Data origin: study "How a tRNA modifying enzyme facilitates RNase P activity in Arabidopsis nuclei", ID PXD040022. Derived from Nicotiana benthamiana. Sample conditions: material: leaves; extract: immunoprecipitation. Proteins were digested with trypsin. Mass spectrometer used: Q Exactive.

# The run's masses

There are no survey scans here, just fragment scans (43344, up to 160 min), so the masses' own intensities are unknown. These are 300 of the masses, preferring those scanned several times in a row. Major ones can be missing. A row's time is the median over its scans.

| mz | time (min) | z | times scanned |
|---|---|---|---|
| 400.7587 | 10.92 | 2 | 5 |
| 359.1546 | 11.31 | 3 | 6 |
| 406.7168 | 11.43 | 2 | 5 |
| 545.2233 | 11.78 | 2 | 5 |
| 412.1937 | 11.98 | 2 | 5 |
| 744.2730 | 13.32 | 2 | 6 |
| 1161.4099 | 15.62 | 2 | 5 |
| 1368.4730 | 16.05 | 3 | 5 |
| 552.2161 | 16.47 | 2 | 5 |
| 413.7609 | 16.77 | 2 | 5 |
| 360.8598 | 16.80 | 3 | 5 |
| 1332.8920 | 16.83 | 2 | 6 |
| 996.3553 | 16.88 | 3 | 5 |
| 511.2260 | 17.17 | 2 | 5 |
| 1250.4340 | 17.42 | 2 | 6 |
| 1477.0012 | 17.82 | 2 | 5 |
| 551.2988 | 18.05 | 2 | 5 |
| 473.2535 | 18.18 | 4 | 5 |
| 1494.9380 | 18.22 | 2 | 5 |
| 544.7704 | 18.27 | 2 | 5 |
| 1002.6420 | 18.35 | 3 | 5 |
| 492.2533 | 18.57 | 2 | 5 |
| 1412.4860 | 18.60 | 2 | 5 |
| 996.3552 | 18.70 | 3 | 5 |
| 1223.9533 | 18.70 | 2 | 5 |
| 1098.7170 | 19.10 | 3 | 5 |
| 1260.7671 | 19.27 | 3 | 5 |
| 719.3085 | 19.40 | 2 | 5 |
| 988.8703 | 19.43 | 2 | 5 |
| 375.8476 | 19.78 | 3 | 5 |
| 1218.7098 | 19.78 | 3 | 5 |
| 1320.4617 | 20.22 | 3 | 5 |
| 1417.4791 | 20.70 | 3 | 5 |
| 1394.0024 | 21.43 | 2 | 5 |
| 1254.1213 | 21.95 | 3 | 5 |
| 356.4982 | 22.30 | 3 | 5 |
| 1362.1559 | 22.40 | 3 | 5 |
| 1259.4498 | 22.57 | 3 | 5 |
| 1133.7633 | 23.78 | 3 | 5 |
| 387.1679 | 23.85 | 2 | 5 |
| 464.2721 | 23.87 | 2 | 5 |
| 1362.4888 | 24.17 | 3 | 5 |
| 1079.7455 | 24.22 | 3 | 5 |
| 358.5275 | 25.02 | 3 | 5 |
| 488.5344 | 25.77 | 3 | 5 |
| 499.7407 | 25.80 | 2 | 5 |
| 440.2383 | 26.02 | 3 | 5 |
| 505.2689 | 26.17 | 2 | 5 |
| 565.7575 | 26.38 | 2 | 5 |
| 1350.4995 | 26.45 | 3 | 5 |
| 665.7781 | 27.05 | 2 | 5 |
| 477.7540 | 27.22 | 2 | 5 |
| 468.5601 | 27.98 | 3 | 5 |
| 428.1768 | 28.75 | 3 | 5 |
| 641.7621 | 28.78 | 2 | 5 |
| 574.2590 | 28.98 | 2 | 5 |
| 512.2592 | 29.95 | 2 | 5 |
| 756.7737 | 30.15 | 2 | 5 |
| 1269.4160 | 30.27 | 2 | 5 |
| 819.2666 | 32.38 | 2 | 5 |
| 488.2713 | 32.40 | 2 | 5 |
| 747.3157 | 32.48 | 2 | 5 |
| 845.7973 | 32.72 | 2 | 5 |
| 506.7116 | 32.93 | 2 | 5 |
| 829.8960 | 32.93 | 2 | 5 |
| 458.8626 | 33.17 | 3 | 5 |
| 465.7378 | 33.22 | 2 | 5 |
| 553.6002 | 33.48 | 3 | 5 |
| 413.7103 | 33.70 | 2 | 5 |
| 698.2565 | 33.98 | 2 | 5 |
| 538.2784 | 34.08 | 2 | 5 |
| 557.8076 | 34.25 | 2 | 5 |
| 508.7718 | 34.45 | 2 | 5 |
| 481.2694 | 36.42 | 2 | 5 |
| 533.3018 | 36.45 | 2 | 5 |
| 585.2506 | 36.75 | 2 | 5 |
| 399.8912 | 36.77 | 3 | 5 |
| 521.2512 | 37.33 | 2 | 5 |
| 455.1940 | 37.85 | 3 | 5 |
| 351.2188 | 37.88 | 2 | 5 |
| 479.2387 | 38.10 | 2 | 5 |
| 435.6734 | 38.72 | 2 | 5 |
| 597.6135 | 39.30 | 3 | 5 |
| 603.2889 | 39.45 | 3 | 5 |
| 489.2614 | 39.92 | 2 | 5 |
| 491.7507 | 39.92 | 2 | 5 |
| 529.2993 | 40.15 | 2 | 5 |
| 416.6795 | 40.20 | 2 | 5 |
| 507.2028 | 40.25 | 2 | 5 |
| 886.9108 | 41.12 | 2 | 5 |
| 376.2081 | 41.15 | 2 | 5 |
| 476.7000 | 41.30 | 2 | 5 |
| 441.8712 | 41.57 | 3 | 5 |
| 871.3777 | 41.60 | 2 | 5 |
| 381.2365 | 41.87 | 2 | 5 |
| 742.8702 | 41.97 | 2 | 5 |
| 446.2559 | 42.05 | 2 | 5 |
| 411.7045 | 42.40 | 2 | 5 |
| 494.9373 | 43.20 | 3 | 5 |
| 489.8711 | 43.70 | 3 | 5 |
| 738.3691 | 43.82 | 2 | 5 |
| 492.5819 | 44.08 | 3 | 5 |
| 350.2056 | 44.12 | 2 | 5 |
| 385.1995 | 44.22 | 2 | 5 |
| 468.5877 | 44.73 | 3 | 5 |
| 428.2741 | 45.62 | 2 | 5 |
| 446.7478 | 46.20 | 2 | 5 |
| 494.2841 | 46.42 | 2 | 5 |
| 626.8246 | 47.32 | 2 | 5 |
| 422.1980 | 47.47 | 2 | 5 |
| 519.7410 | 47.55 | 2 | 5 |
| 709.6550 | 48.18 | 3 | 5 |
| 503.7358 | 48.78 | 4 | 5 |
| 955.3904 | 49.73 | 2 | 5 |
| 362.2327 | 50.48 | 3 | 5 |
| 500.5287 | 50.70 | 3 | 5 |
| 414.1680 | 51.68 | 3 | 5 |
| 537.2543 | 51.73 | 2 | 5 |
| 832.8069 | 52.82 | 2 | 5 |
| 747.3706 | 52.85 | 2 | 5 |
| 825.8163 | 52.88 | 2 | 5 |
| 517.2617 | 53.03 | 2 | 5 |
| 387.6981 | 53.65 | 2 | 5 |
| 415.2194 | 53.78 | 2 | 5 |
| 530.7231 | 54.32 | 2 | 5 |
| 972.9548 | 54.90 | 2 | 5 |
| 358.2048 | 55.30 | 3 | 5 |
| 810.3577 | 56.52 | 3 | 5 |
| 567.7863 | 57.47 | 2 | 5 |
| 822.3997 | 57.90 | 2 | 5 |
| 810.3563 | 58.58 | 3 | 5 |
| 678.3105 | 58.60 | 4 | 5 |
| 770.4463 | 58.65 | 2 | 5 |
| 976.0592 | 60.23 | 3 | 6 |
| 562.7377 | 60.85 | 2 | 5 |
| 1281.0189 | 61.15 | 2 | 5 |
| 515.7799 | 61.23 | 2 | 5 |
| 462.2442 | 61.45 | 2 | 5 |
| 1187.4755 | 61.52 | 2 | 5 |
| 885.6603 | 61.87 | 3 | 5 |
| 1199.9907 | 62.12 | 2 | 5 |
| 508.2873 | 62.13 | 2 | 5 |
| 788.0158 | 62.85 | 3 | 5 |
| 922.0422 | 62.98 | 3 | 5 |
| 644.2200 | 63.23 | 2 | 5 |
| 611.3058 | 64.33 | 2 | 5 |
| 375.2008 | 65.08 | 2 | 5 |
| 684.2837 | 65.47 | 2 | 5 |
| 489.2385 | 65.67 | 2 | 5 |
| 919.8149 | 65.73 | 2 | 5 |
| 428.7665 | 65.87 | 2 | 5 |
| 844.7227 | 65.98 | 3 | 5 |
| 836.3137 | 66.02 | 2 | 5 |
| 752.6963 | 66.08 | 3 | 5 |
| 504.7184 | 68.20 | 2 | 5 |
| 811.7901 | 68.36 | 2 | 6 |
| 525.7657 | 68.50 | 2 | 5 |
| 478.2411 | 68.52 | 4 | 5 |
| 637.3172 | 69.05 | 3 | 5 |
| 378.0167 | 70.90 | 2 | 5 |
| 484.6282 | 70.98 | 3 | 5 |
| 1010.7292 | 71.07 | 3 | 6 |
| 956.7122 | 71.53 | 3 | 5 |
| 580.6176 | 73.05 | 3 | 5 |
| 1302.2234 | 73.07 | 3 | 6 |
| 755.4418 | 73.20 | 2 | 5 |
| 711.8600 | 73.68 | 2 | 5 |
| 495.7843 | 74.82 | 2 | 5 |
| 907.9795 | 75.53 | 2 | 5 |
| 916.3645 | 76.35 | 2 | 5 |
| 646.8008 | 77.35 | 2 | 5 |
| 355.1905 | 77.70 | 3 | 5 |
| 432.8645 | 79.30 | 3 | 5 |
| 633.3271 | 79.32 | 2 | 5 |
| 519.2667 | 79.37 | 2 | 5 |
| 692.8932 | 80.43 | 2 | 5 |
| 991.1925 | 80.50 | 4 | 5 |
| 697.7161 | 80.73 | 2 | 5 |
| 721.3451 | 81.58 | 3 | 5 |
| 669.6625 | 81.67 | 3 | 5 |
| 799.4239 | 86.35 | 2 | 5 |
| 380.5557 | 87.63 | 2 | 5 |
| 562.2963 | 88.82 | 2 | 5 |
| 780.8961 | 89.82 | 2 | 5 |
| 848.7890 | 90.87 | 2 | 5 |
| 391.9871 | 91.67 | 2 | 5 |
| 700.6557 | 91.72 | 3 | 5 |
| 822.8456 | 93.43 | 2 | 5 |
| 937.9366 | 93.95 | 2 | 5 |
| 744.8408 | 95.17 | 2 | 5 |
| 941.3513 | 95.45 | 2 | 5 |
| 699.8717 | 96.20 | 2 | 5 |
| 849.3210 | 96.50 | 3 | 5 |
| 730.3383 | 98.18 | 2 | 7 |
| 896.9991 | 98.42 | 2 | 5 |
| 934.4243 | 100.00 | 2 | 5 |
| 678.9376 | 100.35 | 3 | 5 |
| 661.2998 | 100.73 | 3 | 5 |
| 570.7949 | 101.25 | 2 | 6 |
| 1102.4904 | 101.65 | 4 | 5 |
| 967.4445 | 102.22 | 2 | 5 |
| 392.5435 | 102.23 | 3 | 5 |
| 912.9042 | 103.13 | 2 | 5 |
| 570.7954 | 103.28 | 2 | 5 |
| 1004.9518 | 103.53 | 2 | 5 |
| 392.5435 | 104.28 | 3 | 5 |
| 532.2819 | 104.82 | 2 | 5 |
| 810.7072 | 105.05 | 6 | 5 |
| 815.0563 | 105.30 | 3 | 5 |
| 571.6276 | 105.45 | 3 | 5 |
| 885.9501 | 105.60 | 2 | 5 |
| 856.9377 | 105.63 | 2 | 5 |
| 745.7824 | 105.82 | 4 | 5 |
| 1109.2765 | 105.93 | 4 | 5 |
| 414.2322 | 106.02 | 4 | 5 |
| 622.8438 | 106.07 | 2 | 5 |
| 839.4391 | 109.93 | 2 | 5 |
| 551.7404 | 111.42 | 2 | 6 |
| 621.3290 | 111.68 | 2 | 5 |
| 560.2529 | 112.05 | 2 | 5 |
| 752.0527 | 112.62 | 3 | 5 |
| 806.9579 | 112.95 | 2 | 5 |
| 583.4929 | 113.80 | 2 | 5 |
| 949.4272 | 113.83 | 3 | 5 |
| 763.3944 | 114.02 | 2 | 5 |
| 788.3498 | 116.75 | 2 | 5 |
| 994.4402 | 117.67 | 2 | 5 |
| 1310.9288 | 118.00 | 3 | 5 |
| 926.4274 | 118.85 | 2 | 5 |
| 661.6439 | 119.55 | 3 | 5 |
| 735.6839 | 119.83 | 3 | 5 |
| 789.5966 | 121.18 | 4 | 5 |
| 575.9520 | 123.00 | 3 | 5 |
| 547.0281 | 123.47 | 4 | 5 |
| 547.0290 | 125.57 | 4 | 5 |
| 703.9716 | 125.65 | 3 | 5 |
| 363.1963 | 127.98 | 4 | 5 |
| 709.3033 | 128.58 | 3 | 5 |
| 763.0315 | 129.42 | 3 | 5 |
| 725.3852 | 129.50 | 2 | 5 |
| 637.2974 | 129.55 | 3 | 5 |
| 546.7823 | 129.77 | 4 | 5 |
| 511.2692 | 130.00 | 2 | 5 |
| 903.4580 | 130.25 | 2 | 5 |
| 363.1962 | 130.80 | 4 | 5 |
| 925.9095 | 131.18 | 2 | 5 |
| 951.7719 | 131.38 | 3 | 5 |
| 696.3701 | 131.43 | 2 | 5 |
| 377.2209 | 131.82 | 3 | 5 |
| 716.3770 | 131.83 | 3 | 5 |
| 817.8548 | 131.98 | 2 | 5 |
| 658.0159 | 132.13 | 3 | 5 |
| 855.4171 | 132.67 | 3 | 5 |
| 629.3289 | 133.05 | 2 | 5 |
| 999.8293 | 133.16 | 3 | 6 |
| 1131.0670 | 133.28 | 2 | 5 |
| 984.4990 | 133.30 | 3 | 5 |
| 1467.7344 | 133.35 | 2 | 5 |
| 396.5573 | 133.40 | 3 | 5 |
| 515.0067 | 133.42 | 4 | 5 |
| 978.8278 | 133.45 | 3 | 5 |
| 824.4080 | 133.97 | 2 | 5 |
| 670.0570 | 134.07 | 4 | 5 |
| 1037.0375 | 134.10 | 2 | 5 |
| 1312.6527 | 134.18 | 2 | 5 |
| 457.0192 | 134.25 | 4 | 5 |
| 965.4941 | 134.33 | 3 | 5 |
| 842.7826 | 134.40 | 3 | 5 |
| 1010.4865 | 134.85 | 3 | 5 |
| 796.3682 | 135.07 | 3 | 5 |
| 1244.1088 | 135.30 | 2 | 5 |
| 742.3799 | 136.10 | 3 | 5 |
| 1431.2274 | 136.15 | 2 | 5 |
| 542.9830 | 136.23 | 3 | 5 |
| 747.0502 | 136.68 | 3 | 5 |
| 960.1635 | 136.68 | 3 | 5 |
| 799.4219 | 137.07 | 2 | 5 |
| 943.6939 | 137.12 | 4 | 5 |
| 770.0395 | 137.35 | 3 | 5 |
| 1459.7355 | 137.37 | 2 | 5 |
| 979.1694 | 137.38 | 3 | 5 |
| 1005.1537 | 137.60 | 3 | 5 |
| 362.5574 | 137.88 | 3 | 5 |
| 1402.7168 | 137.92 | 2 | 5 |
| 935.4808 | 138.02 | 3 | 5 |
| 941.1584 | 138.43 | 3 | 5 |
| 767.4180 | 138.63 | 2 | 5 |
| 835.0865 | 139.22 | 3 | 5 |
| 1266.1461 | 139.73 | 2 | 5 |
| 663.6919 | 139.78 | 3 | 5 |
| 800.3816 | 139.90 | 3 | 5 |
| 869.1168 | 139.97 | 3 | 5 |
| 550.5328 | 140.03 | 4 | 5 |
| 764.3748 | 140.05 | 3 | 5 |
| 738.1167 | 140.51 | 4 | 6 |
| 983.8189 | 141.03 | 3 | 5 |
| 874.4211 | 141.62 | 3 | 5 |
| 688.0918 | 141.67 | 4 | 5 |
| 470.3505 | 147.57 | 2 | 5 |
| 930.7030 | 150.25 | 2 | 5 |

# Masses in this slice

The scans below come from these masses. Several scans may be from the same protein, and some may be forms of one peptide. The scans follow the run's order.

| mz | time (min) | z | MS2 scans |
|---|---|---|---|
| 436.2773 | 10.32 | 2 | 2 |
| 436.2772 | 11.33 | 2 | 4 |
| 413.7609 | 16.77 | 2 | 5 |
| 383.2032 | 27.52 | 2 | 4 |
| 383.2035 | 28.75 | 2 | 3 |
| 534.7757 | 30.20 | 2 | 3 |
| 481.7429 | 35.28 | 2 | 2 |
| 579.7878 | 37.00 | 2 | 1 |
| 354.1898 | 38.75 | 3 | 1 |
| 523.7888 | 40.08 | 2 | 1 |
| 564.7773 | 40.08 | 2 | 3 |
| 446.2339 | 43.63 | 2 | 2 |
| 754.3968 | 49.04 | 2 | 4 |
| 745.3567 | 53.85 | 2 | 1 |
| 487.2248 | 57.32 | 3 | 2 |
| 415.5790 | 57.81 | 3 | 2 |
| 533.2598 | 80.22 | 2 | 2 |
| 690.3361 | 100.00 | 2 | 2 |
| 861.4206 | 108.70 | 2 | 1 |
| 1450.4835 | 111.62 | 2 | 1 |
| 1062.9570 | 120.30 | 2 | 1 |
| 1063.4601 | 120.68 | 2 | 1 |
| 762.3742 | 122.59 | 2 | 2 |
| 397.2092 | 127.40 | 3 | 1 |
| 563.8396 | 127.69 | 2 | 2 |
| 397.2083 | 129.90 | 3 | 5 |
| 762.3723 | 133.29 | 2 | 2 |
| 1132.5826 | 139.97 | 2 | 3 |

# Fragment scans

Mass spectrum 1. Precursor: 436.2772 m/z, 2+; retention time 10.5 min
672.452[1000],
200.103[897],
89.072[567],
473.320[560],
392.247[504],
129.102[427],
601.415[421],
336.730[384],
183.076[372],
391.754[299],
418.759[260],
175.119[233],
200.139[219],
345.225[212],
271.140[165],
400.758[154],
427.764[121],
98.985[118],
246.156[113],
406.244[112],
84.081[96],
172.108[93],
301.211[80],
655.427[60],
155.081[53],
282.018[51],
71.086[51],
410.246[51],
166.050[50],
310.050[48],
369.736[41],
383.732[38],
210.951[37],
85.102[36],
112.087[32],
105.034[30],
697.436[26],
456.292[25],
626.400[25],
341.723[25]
Proposed peptide: AQAKKVAR
Confidence: very high
Annotation: [(175.12, "y1"), (246.16, "y2"), (345.23, "y3"), (473.32, "y4"), (601.42, "y5"), (301.21, "y5++"), (672.45, "y6"), (336.73, "y6++"), (400.76, "y7++"), (200.10, "b2"), (271.14, "b3"), (626.40, "b6"), (697.44, "b7"), (456.29, "y4-NH3"), (655.43, "y6-NH3"), (392.25, "y7-NH3++"), (183.08, "b2-NH3"), (172.11, "a2"), (427.76, "precursor-NH3++"), (200.14, "internal-AK"), (84.08, "imm. K-NH3"), (112.09, "imm. R-NH3")]

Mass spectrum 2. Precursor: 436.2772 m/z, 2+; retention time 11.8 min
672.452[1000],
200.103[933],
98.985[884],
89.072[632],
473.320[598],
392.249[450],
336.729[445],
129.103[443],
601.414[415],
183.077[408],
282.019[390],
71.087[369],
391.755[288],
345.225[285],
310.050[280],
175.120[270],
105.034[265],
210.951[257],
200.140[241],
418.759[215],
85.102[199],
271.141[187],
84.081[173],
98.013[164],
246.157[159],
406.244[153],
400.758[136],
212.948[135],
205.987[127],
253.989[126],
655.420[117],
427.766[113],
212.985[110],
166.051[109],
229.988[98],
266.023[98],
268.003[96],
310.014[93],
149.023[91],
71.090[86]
The same precursor as scan 1. Recurring here: scan 1's y1, y2, y3, y4, y5, y6, y6++ and y7++.
Proposed peptide: AQAKKVAR
Confidence: very high
Annotation: [(175.12, "y1"), (246.16, "y2"), (345.23, "y3"), (473.32, "y4"), (601.41, "y5"), (672.45, "y6"), (336.73, "y6++"), (400.76, "y7++"), (200.10, "b2"), (271.14, "b3"), (655.42, "y6-NH3"), (392.25, "y7-NH3++"), (183.08, "b2-NH3"), (427.77, "precursor-NH3++"), (200.14, "internal-AK"), (84.08, "imm. K-NH3")]

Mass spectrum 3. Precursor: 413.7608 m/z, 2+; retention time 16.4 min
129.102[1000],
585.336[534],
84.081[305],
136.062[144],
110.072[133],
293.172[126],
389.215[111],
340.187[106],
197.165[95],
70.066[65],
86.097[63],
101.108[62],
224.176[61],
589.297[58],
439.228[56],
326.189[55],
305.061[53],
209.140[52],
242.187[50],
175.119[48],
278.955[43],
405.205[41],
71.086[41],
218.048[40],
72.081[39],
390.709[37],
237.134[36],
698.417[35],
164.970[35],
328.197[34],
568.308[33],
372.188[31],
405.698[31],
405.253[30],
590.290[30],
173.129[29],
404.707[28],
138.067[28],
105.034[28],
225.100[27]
Proposed peptide: KIPVNQK
Confidence: moderate
From: 60S ribosomal protein L4-1-like (LOC104247289, A0A1U7YQQ1, Nicotiana sylvestris), if the peptide is right
Annotation: [(389.22, "y3"), (585.34, "y5"), (293.17, "y5++"), (698.42, "y6"), (242.19, "b2"), (129.10, "y1-H2O"), (372.19, "y3-NH3"), (568.31, "y5-NH3"), (224.18, "b2-H2O"), (101.11, "a1"), (405.25, "precursor-NH3++"), (439.23, "internal-PVNQ"), (70.07, "imm. P"), (72.08, "imm. V"), (84.08, "imm. K-NH3"), (86.10, "imm. L/I")]

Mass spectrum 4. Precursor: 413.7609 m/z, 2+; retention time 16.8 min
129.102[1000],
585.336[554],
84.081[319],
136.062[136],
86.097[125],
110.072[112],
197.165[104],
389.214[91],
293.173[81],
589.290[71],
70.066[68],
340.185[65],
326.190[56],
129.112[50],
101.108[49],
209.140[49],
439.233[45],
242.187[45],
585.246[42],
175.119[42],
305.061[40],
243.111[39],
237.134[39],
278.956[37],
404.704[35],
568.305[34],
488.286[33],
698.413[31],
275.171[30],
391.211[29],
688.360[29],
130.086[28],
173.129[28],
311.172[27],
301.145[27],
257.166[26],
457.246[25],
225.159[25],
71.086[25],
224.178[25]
Proposed peptide: KIPVNQK
Confidence: very high
From: 60S ribosomal protein L4-1-like (LOC104247289, A0A1U7YQQ1, Nicotiana sylvestris)
Annotation: [(275.17, "y2"), (389.21, "y3"), (488.29, "y4"), (585.34, "y5"), (293.17, "y5++"), (698.41, "y6"), (242.19, "b2"), (129.10, "y1-H2O"), (130.09, "y1-NH3"), (568.31, "y5-NH3"), (224.18, "b2-H2O"), (225.16, "b2-NH3"), (101.11, "a1"), (311.17, "internal-PVN"), (439.23, "internal-PVNQ"), (70.07, "imm. P"), (84.08, "imm. K-NH3"), (86.10, "imm. L/I")]

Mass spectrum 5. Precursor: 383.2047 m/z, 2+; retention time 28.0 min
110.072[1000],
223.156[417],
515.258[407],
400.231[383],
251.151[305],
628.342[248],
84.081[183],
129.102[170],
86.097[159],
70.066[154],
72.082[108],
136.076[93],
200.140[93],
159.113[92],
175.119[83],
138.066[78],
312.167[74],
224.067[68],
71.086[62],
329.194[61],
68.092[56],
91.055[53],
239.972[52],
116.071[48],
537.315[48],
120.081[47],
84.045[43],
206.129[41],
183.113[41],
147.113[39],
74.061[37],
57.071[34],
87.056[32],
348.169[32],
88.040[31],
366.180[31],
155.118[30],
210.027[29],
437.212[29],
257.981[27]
Proposed peptide: HLDAPGR
Confidence: very high
From: Ribonuclease III domain-containing protein RNC1, chloroplastic (LOC104221608, A0A1U7W9S4, Nicotiana sylvestris)
Annotation: [(175.12, "y1"), (329.19, "y3"), (400.23, "y4"), (515.26, "y5"), (628.34, "y6"), (251.15, "b2"), (366.18, "b3"), (437.21, "b4"), (312.17, "y3-NH3"), (348.17, "b3-H2O"), (223.16, "a2"), (70.07, "imm. P"), (86.10, "imm. L/I"), (88.04, "imm. D"), (110.07, "imm. H")]

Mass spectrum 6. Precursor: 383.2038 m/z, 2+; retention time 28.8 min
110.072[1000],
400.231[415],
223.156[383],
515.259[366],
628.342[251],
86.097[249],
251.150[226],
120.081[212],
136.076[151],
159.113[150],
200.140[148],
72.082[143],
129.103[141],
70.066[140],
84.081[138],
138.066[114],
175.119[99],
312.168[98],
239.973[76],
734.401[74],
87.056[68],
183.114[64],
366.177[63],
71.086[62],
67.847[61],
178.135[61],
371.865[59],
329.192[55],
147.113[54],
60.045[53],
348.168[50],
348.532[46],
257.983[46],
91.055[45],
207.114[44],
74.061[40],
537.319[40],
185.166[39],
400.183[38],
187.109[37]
The same precursor as scan 5. Shared peaks include that scan's b2, b3, y1, y3, y4, y5 and y6.
Proposed peptide: HLDAPGR
Confidence: very high
From: Ribonuclease III domain-containing protein RNC1, chloroplastic (LOC104221608, A0A1U7W9S4, Nicotiana sylvestris)
Annotation: [(175.12, "y1"), (329.19, "y3"), (400.23, "y4"), (515.26, "y5"), (628.34, "y6"), (251.15, "b2"), (366.18, "b3"), (312.17, "y3-NH3"), (348.17, "b3-H2O"), (223.16, "a2"), (70.07, "imm. P"), (86.10, "imm. L/I"), (110.07, "imm. H")]

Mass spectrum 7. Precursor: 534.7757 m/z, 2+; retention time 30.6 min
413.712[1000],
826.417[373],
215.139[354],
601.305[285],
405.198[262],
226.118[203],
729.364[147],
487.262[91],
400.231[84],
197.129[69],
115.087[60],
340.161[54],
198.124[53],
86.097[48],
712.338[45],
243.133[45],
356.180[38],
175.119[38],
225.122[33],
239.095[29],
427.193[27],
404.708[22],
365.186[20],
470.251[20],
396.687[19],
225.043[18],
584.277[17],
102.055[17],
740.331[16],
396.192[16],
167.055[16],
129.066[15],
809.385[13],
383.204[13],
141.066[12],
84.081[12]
Proposed peptide: ELPQNSPQR
Confidence: very high
From: Ribonuclease III domain-containing protein RNC1, chloroplastic (LOC104221608, A0A1U7W9S4, Nicotiana sylvestris)
Annotation: [(175.12, "y1"), (400.23, "y3"), (487.26, "y4"), (601.31, "y5"), (729.36, "y6"), (365.19, "y6++"), (826.42, "y7"), (413.71, "y7++"), (470.25, "y8++"), (243.13, "b2"), (383.20, "y3-NH3"), (584.28, "y5-NH3"), (712.34, "y6-NH3"), (356.18, "y6-H2O++"), (809.39, "y7-NH3"), (404.71, "y7-H2O++"), (405.20, "y7-NH3++"), (225.12, "b2-H2O"), (102.06, "a1"), (215.14, "a2"), (198.12, "internal-PQ-CO"), (226.12, "internal-PQ"), (340.16, "internal-PQN"), (427.19, "internal-PQNS"), (86.10, "imm. L/I")]

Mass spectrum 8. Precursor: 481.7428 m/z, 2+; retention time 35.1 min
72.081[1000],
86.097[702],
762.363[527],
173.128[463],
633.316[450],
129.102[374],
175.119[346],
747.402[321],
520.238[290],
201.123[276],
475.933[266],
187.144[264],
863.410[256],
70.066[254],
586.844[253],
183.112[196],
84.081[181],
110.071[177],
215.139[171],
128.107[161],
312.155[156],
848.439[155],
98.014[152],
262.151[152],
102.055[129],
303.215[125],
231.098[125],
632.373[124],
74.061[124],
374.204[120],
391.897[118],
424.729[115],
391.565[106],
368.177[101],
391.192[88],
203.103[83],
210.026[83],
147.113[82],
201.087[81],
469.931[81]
Proposed peptide: VTELEESR
Confidence: very high
From: FRIGIDA-like protein (LOC104217606, A0A1U7VML4, Nicotiana sylvestris)
Annotation: [(175.12, "y1"), (262.15, "y2"), (391.19, "y3"), (520.24, "y4"), (633.32, "y5"), (762.36, "y6"), (863.41, "y7"), (201.12, "b2"), (183.11, "b2-H2O"), (312.16, "b3-H2O"), (173.13, "a2"), (203.10, "internal-TE-CO"), (231.10, "internal-TE"), (72.08, "imm. V"), (74.06, "imm. T"), (86.10, "imm. L/I"), (102.06, "imm. E")]

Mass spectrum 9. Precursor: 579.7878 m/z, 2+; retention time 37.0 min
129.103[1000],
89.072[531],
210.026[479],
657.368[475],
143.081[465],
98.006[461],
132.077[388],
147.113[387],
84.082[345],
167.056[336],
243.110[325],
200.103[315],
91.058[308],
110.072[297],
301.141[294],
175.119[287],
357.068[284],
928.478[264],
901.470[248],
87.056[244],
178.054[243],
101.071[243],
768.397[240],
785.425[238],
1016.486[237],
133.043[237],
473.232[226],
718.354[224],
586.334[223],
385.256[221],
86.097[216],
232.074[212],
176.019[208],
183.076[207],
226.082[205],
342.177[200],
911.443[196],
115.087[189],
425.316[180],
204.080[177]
Proposed peptide: AAAC[+57.0215]QANSPIR
Confidence: very high
From: tRNA pseudouridine synthase (LOC104232094, A0A1U7XAM2, Nicotiana sylvestris)
Annotation: [(175.12, "y1"), (385.26, "y3"), (586.33, "y5"), (657.37, "y6"), (785.43, "y7"), (473.23, "y8++"), (1016.49, "y9"), (143.08, "b2"), (768.40, "y7-NH3"), (115.09, "a2"), (86.10, "imm. L/I"), (87.06, "imm. N"), (101.07, "imm. Q"), (133.04, "imm. C(cam)")]

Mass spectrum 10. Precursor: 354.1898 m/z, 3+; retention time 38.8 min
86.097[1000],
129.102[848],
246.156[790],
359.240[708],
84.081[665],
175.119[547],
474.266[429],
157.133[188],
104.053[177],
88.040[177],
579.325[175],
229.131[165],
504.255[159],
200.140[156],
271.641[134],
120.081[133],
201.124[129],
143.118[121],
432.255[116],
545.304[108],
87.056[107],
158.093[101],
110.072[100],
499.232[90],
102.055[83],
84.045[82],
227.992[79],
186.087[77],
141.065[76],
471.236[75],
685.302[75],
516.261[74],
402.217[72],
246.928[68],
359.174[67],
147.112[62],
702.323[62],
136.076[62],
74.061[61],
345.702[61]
Proposed peptide: AKMANADIAR
Confidence: very high
From: 60S ribosomal protein L4-1-like (LOC104247289, A0A1U7YQQ1, Nicotiana sylvestris)
Annotation: [(175.12, "y1"), (246.16, "y2"), (359.24, "y3"), (474.27, "y4"), (545.30, "y5"), (200.14, "b2"), (402.22, "b4"), (516.26, "b5"), (702.32, "b7"), (158.09, "y1-NH3"), (229.13, "y2-NH3"), (499.23, "b5-NH3"), (685.30, "b7-NH3"), (186.09, "internal-AN"), (84.08, "imm. K-NH3"), (86.10, "imm. L/I"), (87.06, "imm. N"), (88.04, "imm. D"), (104.05, "imm. M")]

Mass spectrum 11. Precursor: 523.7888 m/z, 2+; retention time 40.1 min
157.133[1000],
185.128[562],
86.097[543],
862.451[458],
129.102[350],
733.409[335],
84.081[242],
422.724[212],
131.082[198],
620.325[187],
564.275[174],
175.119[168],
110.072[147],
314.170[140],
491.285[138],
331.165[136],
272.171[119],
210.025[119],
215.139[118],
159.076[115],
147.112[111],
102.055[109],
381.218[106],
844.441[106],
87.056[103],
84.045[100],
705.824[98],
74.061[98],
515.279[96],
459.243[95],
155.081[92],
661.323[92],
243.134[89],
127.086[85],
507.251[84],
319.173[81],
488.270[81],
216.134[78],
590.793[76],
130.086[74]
Proposed peptide: no confident match

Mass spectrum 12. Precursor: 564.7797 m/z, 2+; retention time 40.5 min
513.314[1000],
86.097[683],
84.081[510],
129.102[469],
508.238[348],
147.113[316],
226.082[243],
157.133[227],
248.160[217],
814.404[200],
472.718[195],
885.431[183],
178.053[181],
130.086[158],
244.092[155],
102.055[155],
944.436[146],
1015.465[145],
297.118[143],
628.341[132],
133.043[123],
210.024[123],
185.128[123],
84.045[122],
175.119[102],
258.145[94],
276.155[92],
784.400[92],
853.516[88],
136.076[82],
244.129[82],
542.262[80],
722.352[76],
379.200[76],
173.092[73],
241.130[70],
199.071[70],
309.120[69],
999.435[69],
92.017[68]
Proposed peptide: IAC[+57.0215]NKYMTK
Confidence: very high
From: 60S ribosomal protein L10-like (LOC104240784, A0A1U7Y5A6, Nicotiana sylvestris)
Annotation: [(147.11, "y1"), (248.16, "y2"), (379.20, "y3"), (542.26, "y4"), (784.40, "y6"), (944.44, "y7"), (472.72, "y7++"), (1015.47, "y8"), (508.24, "y8++"), (185.13, "b2"), (129.10, "y1-H2O"), (130.09, "y1-NH3"), (157.13, "a2"), (84.08, "imm. K-NH3"), (86.10, "imm. L/I"), (133.04, "imm. C(cam)"), (136.08, "imm. Y")]

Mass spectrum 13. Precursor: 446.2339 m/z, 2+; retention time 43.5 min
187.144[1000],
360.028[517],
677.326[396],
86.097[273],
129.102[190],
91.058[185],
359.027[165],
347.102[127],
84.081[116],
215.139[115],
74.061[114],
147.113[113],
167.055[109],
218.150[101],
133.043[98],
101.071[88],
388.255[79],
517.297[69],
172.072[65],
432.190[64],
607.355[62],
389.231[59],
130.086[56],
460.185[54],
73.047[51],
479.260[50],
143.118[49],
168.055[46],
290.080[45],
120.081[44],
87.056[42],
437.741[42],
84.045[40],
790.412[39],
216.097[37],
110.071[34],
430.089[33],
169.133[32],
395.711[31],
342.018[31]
Proposed peptide: TLC[+57.0215]EGIAK
Confidence: very high
From: malate dehydrogenase (LOC104228472, A0A1U7WX30, Nicotiana sylvestris)
Annotation: [(147.11, "y1"), (218.15, "y2"), (388.26, "y4"), (517.30, "y5"), (677.33, "y6"), (790.41, "y7"), (395.71, "y7++"), (215.14, "b2"), (129.10, "y1-H2O"), (130.09, "y1-NH3"), (74.06, "a1"), (187.14, "a2"), (290.08, "internal-C[+57.0215]E"), (347.10, "internal-C[+57.0215]EG"), (460.19, "internal-LC[+57.0215]EG"), (84.05, "imm. E-H2O"), (84.08, "imm. K-NH3"), (86.10, "imm. L/I"), (133.04, "imm. C(cam)")]

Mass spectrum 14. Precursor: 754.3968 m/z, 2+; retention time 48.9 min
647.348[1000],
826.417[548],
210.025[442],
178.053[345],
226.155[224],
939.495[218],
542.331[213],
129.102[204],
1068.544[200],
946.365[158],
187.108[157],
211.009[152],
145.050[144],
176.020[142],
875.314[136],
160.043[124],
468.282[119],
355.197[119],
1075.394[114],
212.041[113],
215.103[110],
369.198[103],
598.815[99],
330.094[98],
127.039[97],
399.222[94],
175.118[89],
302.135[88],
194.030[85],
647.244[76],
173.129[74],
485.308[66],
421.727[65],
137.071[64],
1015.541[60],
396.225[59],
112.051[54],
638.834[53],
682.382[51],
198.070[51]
Relative to scan 7, the neutral mass is about 439.24 Da heavier. The peaks in common include that scan's y1 and y7. Shifted by that mass: scan 7's b2 to 682.38 (b6 here).
Proposed peptide: VDPKELPQNSPQR
Confidence: very high
From: Ribonuclease III domain-containing protein RNC1, chloroplastic (LOC104221608, A0A1U7W9S4, Nicotiana sylvestris)
Annotation: [(175.12, "y1"), (826.42, "y7"), (939.50, "y8"), (1068.54, "y9"), (598.82, "y10++"), (647.35, "y11++"), (215.10, "b2"), (682.38, "b6"), (638.83, "y11-NH3++"), (187.11, "a2"), (355.20, "internal-PKE"), (468.28, "internal-PKEL")]

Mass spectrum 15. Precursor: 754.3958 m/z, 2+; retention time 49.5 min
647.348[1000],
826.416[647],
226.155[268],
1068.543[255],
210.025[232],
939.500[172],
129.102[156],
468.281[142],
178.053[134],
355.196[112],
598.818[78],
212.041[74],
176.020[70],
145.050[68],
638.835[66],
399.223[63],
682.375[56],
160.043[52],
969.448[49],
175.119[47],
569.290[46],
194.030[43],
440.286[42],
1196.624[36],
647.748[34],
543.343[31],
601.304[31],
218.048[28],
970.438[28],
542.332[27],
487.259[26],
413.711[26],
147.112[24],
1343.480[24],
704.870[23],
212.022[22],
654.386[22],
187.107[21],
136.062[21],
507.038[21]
Same precursor as scan 14. Recurring here: that scan's b6, y1, y7, y8, y9, y10++ and y11++.
Proposed peptide: VDPKELPQNSPQR
Confidence: very high
From: Ribonuclease III domain-containing protein RNC1, chloroplastic (LOC104221608, A0A1U7W9S4, Nicotiana sylvestris)
Annotation: [(175.12, "y1"), (487.26, "y4"), (601.30, "y5"), (826.42, "y7"), (413.71, "y7++"), (939.50, "y8"), (1068.54, "y9"), (598.82, "y10++"), (647.35, "y11++"), (569.29, "b5"), (682.38, "b6"), (638.84, "y11-NH3++"), (187.11, "a2"), (654.39, "a6"), (226.16, "internal-PK"), (355.20, "internal-PKE"), (468.28, "internal-PKEL")]

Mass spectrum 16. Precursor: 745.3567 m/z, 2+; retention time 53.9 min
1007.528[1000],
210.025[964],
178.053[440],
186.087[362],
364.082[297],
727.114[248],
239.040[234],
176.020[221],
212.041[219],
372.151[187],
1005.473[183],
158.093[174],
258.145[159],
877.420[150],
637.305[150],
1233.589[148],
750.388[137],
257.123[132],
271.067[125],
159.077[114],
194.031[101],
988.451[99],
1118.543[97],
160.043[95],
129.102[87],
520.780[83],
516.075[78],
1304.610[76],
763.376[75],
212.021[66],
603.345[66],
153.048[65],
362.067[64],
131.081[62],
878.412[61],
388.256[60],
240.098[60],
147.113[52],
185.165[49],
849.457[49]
Proposed peptide: NAADIQNC[+57.0215]SQLQK
Confidence: very high
From: 25S rRNA (Cytosine-C(5))-methyltransferase nop2-like (LOC104212585, A0A1U7VD14, Nicotiana sylvestris)
Annotation: [(147.11, "y1"), (388.26, "y3"), (603.35, "y5"), (763.38, "y6"), (877.42, "y7"), (1005.47, "y8"), (1233.59, "y10"), (186.09, "b2"), (257.12, "b3"), (372.15, "b4"), (129.10, "y1-H2O"), (258.15, "y2-NH3"), (988.45, "y8-NH3"), (240.10, "b3-NH3"), (158.09, "a2")]

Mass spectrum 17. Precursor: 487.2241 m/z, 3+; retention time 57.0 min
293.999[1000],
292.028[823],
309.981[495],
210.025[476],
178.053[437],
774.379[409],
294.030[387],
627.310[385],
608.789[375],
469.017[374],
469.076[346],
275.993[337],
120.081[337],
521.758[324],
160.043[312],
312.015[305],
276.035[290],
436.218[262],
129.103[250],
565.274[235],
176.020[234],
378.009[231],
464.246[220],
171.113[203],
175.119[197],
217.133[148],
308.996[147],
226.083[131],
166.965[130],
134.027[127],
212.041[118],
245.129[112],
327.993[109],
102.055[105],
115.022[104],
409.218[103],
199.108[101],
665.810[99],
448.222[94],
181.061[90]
Proposed peptide: ENSSFRENSSFR
Confidence: very high
From: 29 kDa ribonucleoprotein A, chloroplastic isoform X1 (LOC107815238, A0A1S4C519, Nicotiana tabacum)
Annotation: [(175.12, "y1"), (409.22, "y3"), (448.22, "y7++"), (521.76, "y8++"), (565.27, "y9++"), (608.79, "y10++"), (665.81, "y11++"), (226.08, "b2-H2O"), (102.06, "a1"), (120.08, "imm. F")]

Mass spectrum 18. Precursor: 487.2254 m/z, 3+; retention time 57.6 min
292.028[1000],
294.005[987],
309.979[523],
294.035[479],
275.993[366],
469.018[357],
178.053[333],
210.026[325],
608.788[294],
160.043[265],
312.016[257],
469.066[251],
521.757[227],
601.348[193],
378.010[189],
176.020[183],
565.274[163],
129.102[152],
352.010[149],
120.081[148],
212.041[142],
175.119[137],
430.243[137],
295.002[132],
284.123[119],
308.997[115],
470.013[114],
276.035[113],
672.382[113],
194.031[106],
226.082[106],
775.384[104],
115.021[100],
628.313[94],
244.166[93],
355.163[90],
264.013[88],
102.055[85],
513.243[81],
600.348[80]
Same precursor as scan 17. Recurring here: that scan's y1, y8++, y9++ and y10++.
Proposed peptide: ENSSFRENSSFR
Confidence: high
From: 29 kDa ribonucleoprotein A, chloroplastic isoform X1 (LOC107815238, A0A1S4C519, Nicotiana tabacum)
Annotation: [(175.12, "y1"), (521.76, "y8++"), (565.27, "y9++"), (608.79, "y10++"), (513.24, "y8-NH3++"), (226.08, "b2-H2O"), (102.06, "a1"), (120.08, "imm. F")]

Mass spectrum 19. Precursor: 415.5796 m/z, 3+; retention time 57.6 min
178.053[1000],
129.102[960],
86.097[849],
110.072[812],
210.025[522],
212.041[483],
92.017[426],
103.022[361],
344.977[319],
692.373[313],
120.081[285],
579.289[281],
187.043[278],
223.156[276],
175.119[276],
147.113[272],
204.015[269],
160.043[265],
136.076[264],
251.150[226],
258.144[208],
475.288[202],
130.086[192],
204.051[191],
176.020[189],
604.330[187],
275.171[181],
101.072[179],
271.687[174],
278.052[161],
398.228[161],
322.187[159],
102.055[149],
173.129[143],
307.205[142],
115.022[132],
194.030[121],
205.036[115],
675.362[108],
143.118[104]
Proposed peptide: AKKELAESIQK
Confidence: very high
From: malate dehydrogenase (LOC104228472, A0A1U7WX30, Nicotiana sylvestris)
Annotation: [(147.11, "y1"), (275.17, "y2"), (475.29, "y4"), (604.33, "y5"), (675.36, "y6"), (129.10, "y1-H2O"), (130.09, "y1-NH3"), (258.14, "y2-NH3"), (86.10, "imm. L/I"), (101.07, "imm. Q"), (102.06, "imm. E")]

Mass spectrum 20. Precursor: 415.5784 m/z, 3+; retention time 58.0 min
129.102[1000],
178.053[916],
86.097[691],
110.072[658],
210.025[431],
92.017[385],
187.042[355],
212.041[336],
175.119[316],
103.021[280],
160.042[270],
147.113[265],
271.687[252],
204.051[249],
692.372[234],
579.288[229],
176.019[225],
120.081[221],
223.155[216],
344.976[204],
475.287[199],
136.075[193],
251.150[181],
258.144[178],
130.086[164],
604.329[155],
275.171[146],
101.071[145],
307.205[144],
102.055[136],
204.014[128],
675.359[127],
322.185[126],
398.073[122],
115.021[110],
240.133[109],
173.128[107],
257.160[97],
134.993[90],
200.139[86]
Same precursor as scan 19 and at about the same time. Shared peaks include scan 19's y1, y2, y4 and y5.
Proposed peptide: AKKELAESIQK
Confidence: very high
From: malate dehydrogenase (LOC104228472, A0A1U7WX30, Nicotiana sylvestris)
Annotation: [(147.11, "y1"), (275.17, "y2"), (475.29, "y4"), (604.33, "y5"), (200.14, "b2"), (129.10, "y1-H2O"), (130.09, "y1-NH3"), (257.16, "y2-H2O"), (258.14, "y2-NH3"), (86.10, "imm. L/I"), (101.07, "imm. Q"), (102.06, "imm. E")]

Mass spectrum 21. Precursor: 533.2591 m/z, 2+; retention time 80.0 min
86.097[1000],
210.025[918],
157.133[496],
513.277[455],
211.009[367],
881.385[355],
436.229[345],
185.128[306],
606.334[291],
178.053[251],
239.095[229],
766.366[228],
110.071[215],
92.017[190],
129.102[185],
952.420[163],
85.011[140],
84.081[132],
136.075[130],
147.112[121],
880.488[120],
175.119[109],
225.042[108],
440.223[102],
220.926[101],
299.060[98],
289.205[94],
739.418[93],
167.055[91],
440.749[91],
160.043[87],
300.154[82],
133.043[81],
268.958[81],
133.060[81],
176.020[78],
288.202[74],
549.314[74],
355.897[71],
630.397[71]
Proposed peptide: LADC[+57.0215]GIGFGR
Confidence: very high
From: Pectate lyase (LOC104225105, A0A1U7W564, Nicotiana sylvestris)
Annotation: [(175.12, "y1"), (436.23, "y4"), (549.31, "y5"), (606.33, "y6"), (766.37, "y7"), (881.39, "y8"), (952.42, "y9"), (185.13, "b2"), (300.15, "b3"), (157.13, "a2"), (86.10, "imm. L/I"), (133.04, "imm. C(cam)")]

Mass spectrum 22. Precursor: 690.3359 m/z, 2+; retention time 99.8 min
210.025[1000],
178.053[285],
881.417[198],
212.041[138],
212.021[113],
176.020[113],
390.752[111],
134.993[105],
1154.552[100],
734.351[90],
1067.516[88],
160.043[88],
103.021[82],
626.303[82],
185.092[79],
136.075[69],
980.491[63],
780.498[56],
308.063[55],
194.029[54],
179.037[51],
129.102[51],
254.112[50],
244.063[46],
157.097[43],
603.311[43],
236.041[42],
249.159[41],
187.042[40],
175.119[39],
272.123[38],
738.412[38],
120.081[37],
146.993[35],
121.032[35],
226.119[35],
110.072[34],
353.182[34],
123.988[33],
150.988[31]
Proposed peptide: GAPSSVFMEEAVR
Confidence: very high
From: 2-C-methyl-D-erythritol 2,4-cyclodiphosphate synthase (LOC107774746, W8SGD9, Nicotiana tabacum)
Annotation: [(175.12, "y1"), (603.31, "y5"), (734.35, "y6"), (881.42, "y7"), (980.49, "y8"), (1067.52, "y9"), (1154.55, "y10"), (626.30, "y11++"), (226.12, "b3"), (254.11, "internal-PSS-H2O"), (272.12, "internal-PSS"), (120.08, "imm. F")]

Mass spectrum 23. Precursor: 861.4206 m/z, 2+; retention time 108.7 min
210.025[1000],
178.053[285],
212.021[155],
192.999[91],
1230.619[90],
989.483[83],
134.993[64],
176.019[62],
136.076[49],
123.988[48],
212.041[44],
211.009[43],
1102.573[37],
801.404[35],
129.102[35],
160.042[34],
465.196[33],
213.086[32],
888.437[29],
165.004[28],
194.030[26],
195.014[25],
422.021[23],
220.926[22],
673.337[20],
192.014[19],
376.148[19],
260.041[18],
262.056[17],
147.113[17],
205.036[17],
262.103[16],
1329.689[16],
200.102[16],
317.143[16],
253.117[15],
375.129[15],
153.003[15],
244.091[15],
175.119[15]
Proposed peptide: SSSMVGAITSGAGPLAC[+57.0215]R
Confidence: high
From: Pectate lyase (LOC104225105, A0A1U7W564, Nicotiana sylvestris)
Annotation: [(175.12, "y1"), (673.34, "y6"), (801.40, "y8"), (888.44, "y9"), (989.48, "y10"), (1102.57, "y11"), (1230.62, "y13"), (1329.69, "y14"), (262.10, "b3"), (244.09, "b3-H2O"), (375.13, "b4-H2O")]

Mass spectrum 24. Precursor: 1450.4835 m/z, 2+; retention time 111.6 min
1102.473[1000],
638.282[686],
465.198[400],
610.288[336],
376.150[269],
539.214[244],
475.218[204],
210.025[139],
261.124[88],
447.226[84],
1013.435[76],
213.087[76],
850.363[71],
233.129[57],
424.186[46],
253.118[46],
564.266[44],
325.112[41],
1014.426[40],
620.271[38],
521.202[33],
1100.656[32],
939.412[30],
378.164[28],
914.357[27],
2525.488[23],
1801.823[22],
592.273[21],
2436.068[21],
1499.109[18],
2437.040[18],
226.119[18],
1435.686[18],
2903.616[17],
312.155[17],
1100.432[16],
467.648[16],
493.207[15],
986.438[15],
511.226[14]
Proposed peptide: no confident match

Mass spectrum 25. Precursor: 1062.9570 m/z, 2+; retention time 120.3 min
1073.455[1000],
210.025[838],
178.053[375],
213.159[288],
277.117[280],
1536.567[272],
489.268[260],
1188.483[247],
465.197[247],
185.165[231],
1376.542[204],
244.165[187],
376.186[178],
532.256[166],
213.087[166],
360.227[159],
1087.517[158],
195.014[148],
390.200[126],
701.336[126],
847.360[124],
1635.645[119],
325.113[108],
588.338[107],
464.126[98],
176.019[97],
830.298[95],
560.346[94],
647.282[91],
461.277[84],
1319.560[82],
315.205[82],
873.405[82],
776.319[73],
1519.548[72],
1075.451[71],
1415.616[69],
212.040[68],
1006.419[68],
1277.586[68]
Proposed peptide: VLFEVC[+57.0215]GMDPEAEDC[+57.0215]QPK at M+1
Confidence: very high
From: Ribonuclease III domain-containing protein RNC1, chloroplastic (LOC104221608, A0A1U7W9S4, Nicotiana sylvestris)
Annotation: [(244.17, "y2"), (532.26, "y4"), (647.28, "y5"), (776.32, "y6"), (847.36, "y7"), (1073.46, "y9"), (1188.48, "y10"), (1376.54, "y12"), (1536.57, "y13"), (1635.65, "y14"), (213.16, "b2"), (360.23, "b3"), (489.27, "b4"), (588.34, "b5"), (1519.55, "y13-NH3"), (185.17, "a2"), (461.28, "a4"), (560.35, "a5"), (213.09, "internal-DP"), (277.12, "internal-FE"), (376.19, "internal-FEV"), (390.20, "internal-LFE"), (464.13, "internal-C[+57.0215]GMD")]

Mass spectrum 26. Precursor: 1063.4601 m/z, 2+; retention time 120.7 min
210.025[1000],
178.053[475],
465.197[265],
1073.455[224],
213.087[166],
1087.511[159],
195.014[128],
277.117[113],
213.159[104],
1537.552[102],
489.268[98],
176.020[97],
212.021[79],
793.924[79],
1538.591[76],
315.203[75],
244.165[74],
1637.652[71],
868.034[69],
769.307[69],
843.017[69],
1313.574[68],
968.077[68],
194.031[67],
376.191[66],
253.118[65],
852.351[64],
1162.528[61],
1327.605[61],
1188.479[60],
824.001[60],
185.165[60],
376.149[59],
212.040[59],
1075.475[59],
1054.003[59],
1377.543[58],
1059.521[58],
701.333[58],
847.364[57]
Proposed peptide: VLFEVC[+57.0215]GMDPEAEDC[+57.0215]QPK at M+2
Confidence: high
From: Ribonuclease III domain-containing protein RNC1, chloroplastic (LOC104221608, A0A1U7W9S4, Nicotiana sylvestris)
Annotation: [(244.17, "y2"), (847.36, "y7"), (1073.46, "y9"), (1188.48, "y10"), (213.16, "b2"), (489.27, "b4"), (185.17, "a2")]

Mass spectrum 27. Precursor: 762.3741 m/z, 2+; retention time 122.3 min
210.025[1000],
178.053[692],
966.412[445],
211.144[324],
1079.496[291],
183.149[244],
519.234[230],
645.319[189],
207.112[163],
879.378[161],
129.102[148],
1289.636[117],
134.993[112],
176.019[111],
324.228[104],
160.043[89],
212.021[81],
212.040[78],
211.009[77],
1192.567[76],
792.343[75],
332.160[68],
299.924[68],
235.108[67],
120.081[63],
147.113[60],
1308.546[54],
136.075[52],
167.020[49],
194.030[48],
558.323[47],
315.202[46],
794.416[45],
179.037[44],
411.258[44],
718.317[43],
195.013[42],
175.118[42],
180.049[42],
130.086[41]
Proposed peptide: SFPLLSSC[+57.0215]LPC[+57.0215]SR
Confidence: very high
From: Ribonuclease III domain-containing protein RNC1, chloroplastic (LOC104221608, A0A1U7W9S4, Nicotiana sylvestris)
Annotation: [(175.12, "y1"), (519.23, "y4"), (792.34, "y6"), (879.38, "y7"), (966.41, "y8"), (1079.50, "y9"), (1192.57, "y10"), (1289.64, "y11"), (645.32, "y11++"), (235.11, "b2"), (332.16, "b3"), (558.32, "b5"), (207.11, "a2"), (324.23, "internal-PLL"), (411.26, "internal-PLLS"), (120.08, "imm. F")]

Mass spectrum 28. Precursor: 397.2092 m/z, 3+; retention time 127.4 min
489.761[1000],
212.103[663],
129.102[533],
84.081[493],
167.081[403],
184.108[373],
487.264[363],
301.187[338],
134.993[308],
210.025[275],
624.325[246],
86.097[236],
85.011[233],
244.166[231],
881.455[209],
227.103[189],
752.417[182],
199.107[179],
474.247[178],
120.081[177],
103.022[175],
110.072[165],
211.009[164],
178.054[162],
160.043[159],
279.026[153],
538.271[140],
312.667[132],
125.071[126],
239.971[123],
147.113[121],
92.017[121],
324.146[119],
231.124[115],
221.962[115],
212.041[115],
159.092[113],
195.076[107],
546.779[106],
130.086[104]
Proposed peptide: PNPEKHWGPK
Confidence: very high
Annotation: [(147.11, "y1"), (244.17, "y2"), (301.19, "y3"), (487.26, "y4"), (624.33, "y5"), (312.67, "y5++"), (752.42, "y6"), (881.46, "y7"), (489.76, "y8++"), (546.78, "y9++"), (212.10, "b2"), (129.10, "y1-H2O"), (130.09, "y1-NH3"), (538.27, "y9-NH3++"), (195.08, "b2-NH3"), (184.11, "a2"), (199.11, "internal-PE-CO"), (227.10, "internal-PE"), (324.15, "internal-HW"), (84.08, "imm. K-NH3"), (110.07, "imm. H"), (159.09, "imm. W")]

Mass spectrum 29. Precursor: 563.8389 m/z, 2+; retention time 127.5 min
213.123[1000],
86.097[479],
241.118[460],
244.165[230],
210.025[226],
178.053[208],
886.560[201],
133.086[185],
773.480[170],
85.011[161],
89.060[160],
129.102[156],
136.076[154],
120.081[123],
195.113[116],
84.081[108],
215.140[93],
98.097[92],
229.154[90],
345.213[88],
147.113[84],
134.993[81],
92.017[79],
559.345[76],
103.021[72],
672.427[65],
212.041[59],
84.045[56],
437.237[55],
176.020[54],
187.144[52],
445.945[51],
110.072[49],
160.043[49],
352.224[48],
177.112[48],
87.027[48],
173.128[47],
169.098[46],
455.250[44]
Proposed peptide: none found

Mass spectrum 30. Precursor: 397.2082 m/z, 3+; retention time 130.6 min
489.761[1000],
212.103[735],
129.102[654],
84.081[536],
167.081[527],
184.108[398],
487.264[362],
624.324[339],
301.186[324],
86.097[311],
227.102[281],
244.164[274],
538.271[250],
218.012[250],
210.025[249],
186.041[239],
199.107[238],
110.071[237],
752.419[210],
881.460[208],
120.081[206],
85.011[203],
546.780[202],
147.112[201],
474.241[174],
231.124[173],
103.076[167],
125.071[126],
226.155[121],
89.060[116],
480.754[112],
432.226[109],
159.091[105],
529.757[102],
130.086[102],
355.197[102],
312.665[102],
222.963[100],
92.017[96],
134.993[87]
Same precursor as scan 28, but 3 min later. The peaks in common include that scan's y3, y4, y5, y5++, y6, y7, y8++ and y9++.
Proposed peptide: PNPEKHWGPK
Confidence: very high
Annotation: [(147.11, "y1"), (244.16, "y2"), (301.19, "y3"), (487.26, "y4"), (624.32, "y5"), (312.67, "y5++"), (752.42, "y6"), (881.46, "y7"), (489.76, "y8++"), (546.78, "y9++"), (212.10, "b2"), (129.10, "y1-H2O"), (130.09, "y1-NH3"), (226.16, "y2-H2O"), (432.23, "y7-H2O++"), (480.75, "y8-H2O++"), (538.27, "y9-NH3++"), (184.11, "a2"), (199.11, "internal-PE-CO"), (227.10, "internal-PE"), (355.20, "internal-PEK"), (84.08, "imm. K-NH3"), (110.07, "imm. H"), (159.09, "imm. W")]

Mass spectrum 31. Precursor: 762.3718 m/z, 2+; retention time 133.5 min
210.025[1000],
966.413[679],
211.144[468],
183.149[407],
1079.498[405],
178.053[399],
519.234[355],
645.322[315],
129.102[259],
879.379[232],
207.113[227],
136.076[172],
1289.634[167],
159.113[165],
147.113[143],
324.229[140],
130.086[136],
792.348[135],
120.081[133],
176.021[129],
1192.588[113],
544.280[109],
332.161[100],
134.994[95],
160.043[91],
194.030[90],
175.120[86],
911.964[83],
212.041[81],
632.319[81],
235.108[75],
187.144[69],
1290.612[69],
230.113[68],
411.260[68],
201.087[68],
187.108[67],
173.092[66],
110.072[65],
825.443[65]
The same precursor as scan 27, but 11 min later. Recurring here: scan 27's y4, y6, y7, y8, y9, y10, y11 and y11++.
Proposed peptide: SFPLLSSC[+57.0215]LPC[+57.0215]SR
Confidence: very high
From: Ribonuclease III domain-containing protein RNC1, chloroplastic (LOC104221608, A0A1U7W9S4, Nicotiana sylvestris)
Annotation: [(175.12, "y1"), (519.23, "y4"), (632.32, "y5"), (792.35, "y6"), (879.38, "y7"), (966.41, "y8"), (1079.50, "y9"), (1192.59, "y10"), (1289.63, "y11"), (645.32, "y11++"), (235.11, "b2"), (332.16, "b3"), (207.11, "a2"), (183.15, "internal-PL-CO"), (211.14, "internal-PL"), (324.23, "internal-PLL"), (411.26, "internal-PLLS"), (120.08, "imm. F")]

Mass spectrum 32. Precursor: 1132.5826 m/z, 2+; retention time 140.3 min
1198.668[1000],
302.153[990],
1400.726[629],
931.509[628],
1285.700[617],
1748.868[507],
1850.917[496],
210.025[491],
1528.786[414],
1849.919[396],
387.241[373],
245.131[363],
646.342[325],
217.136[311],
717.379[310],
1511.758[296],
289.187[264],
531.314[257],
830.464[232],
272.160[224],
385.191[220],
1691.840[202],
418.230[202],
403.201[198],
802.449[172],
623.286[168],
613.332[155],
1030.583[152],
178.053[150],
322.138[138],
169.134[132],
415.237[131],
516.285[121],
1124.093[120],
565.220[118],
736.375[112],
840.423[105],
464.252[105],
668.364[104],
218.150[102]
Proposed peptide: IMGITGYQDSPAVTLADLEAAK
Confidence: very high
From: 50S ribosomal protein L21, chloroplastic (LOC104234248, A0A1U7X1R7, Nicotiana sylvestris)
Annotation: [(218.15, "y2"), (289.19, "y3"), (418.23, "y4"), (531.31, "y5"), (646.34, "y6"), (717.38, "y7"), (830.46, "y8"), (931.51, "y9"), (1030.58, "y10"), (1198.67, "y12"), (1285.70, "y13"), (1400.73, "y14"), (1528.79, "y15"), (1691.84, "y16"), (1748.87, "y17"), (1849.92, "y18"), (245.13, "b2"), (302.15, "b3"), (415.24, "b4"), (516.29, "b5"), (736.38, "b7"), (272.16, "y3-NH3"), (1511.76, "y15-NH3"), (217.14, "a2"), (387.24, "a4"), (322.14, "internal-TGY"), (403.20, "internal-MGIT"), (1850.92, "y18 iso1")]

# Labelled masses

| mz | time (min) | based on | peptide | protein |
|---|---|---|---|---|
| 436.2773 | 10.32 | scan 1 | AQAKKVAR | - |
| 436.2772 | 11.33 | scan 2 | AQAKKVAR | - |
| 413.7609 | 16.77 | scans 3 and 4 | KIPVNQK | 60S ribosomal protein L4-1-like (A0A1U7YQQ1) |
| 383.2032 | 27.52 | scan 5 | HLDAPGR | Ribonuclease III domain-containing protein RNC1, chloroplastic (A0A1U7W9S4) |
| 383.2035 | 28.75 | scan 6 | HLDAPGR | Ribonuclease III domain-containing protein RNC1, chloroplastic (A0A1U7W9S4) |
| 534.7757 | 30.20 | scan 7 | ELPQNSPQR | Ribonuclease III domain-containing protein RNC1, chloroplastic (A0A1U7W9S4) |
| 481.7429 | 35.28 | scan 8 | VTELEESR | FRIGIDA-like protein (A0A1U7VML4) |
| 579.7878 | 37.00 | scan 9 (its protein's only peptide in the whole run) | AAAC[+57.0215]QANSPIR | tRNA pseudouridine synthase (A0A1U7XAM2) (rests on one peptide) |
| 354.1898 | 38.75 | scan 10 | AKMANADIAR | 60S ribosomal protein L4-1-like (A0A1U7YQQ1) |
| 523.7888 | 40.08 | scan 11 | unlabelled | - |
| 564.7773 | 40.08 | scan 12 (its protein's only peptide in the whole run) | IAC[+57.0215]NKYMTK | 60S ribosomal protein L10-like (A0A1U7Y5A6) (rests on one peptide) |
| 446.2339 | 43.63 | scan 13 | TLC[+57.0215]EGIAK | malate dehydrogenase (A0A1U7WX30) |
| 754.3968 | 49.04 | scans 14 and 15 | VDPKELPQNSPQR | Ribonuclease III domain-containing protein RNC1, chloroplastic (A0A1U7W9S4) |
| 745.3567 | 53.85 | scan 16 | NAADIQNC[+57.0215]SQLQK | 25S rRNA (Cytosine-C(5))-methyltransferase nop2-like (A0A1U7VD14) |
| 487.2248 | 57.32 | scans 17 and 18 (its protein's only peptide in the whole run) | ENSSFRENSSFR | 29 kDa ribonucleoprotein A, chloroplastic isoform X1 (A0A1S4C519) (rests on one peptide) |
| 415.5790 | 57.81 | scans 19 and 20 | AKKELAESIQK | malate dehydrogenase (A0A1U7WX30) |
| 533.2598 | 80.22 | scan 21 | LADC[+57.0215]GIGFGR | Pectate lyase (A0A1U7W564) |
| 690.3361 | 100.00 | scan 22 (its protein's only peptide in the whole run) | GAPSSVFMEEAVR | 2-C-methyl-D-erythritol 2,4-cyclodiphosphate synthase (W8SGD9) (rests on one peptide) |
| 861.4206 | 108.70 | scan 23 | SSSMVGAITSGAGPLAC[+57.0215]R | Pectate lyase (A0A1U7W564) |
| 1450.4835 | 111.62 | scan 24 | unlabelled | - |
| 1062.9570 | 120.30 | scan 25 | VLFEVC[+57.0215]GMDPEAEDC[+57.0215]QPK at M+1 | Ribonuclease III domain-containing protein RNC1, chloroplastic (A0A1U7W9S4) |
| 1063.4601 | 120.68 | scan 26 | VLFEVC[+57.0215]GMDPEAEDC[+57.0215]QPK at M+2 | Ribonuclease III domain-containing protein RNC1, chloroplastic (A0A1U7W9S4) |
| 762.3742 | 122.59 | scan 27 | SFPLLSSC[+57.0215]LPC[+57.0215]SR | Ribonuclease III domain-containing protein RNC1, chloroplastic (A0A1U7W9S4) |
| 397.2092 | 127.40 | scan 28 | PNPEKHWGPK | - |
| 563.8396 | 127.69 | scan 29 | unlabelled | - |
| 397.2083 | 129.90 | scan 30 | PNPEKHWGPK | - |
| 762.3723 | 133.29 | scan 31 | SFPLLSSC[+57.0215]LPC[+57.0215]SR | Ribonuclease III domain-containing protein RNC1, chloroplastic (A0A1U7W9S4) |
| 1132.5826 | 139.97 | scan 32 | IMGITGYQDSPAVTLADLEAAK | 50S ribosomal protein L21, chloroplastic (A0A1U7X1R7) |

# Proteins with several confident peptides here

- Scans 4 and 10: 2 peptides of 60S ribosomal protein L4-1-like (LOC104247289, A0A1U7YQQ1, Nicotiana sylvestris). These scans cover residues 118-124 and 287-296 of its 405 residues. Scan 3 may belong here too.
- Scans 5, 6, 7, 14, 15, 25, 26, 27 and 31: 5 peptides of Ribonuclease III domain-containing protein RNC1, chloroplastic (LOC104221608, A0A1U7W9S4, Nicotiana sylvestris). These scans cover residues 47-59, 107-119, 281-298 and 435-441 of its 528 residues.
- Scans 13, 19 and 20: 2 peptides of malate dehydrogenase (LOC104228472, A0A1U7WX30, Nicotiana sylvestris). These scans cover residues 144-151 and 340-350 of its 357 residues.
- Scans 21 and 23: 2 peptides of Pectate lyase (LOC104225105, A0A1U7W564, Nicotiana sylvestris). These scans cover residues 123-132 and 430-447 of its 452 residues.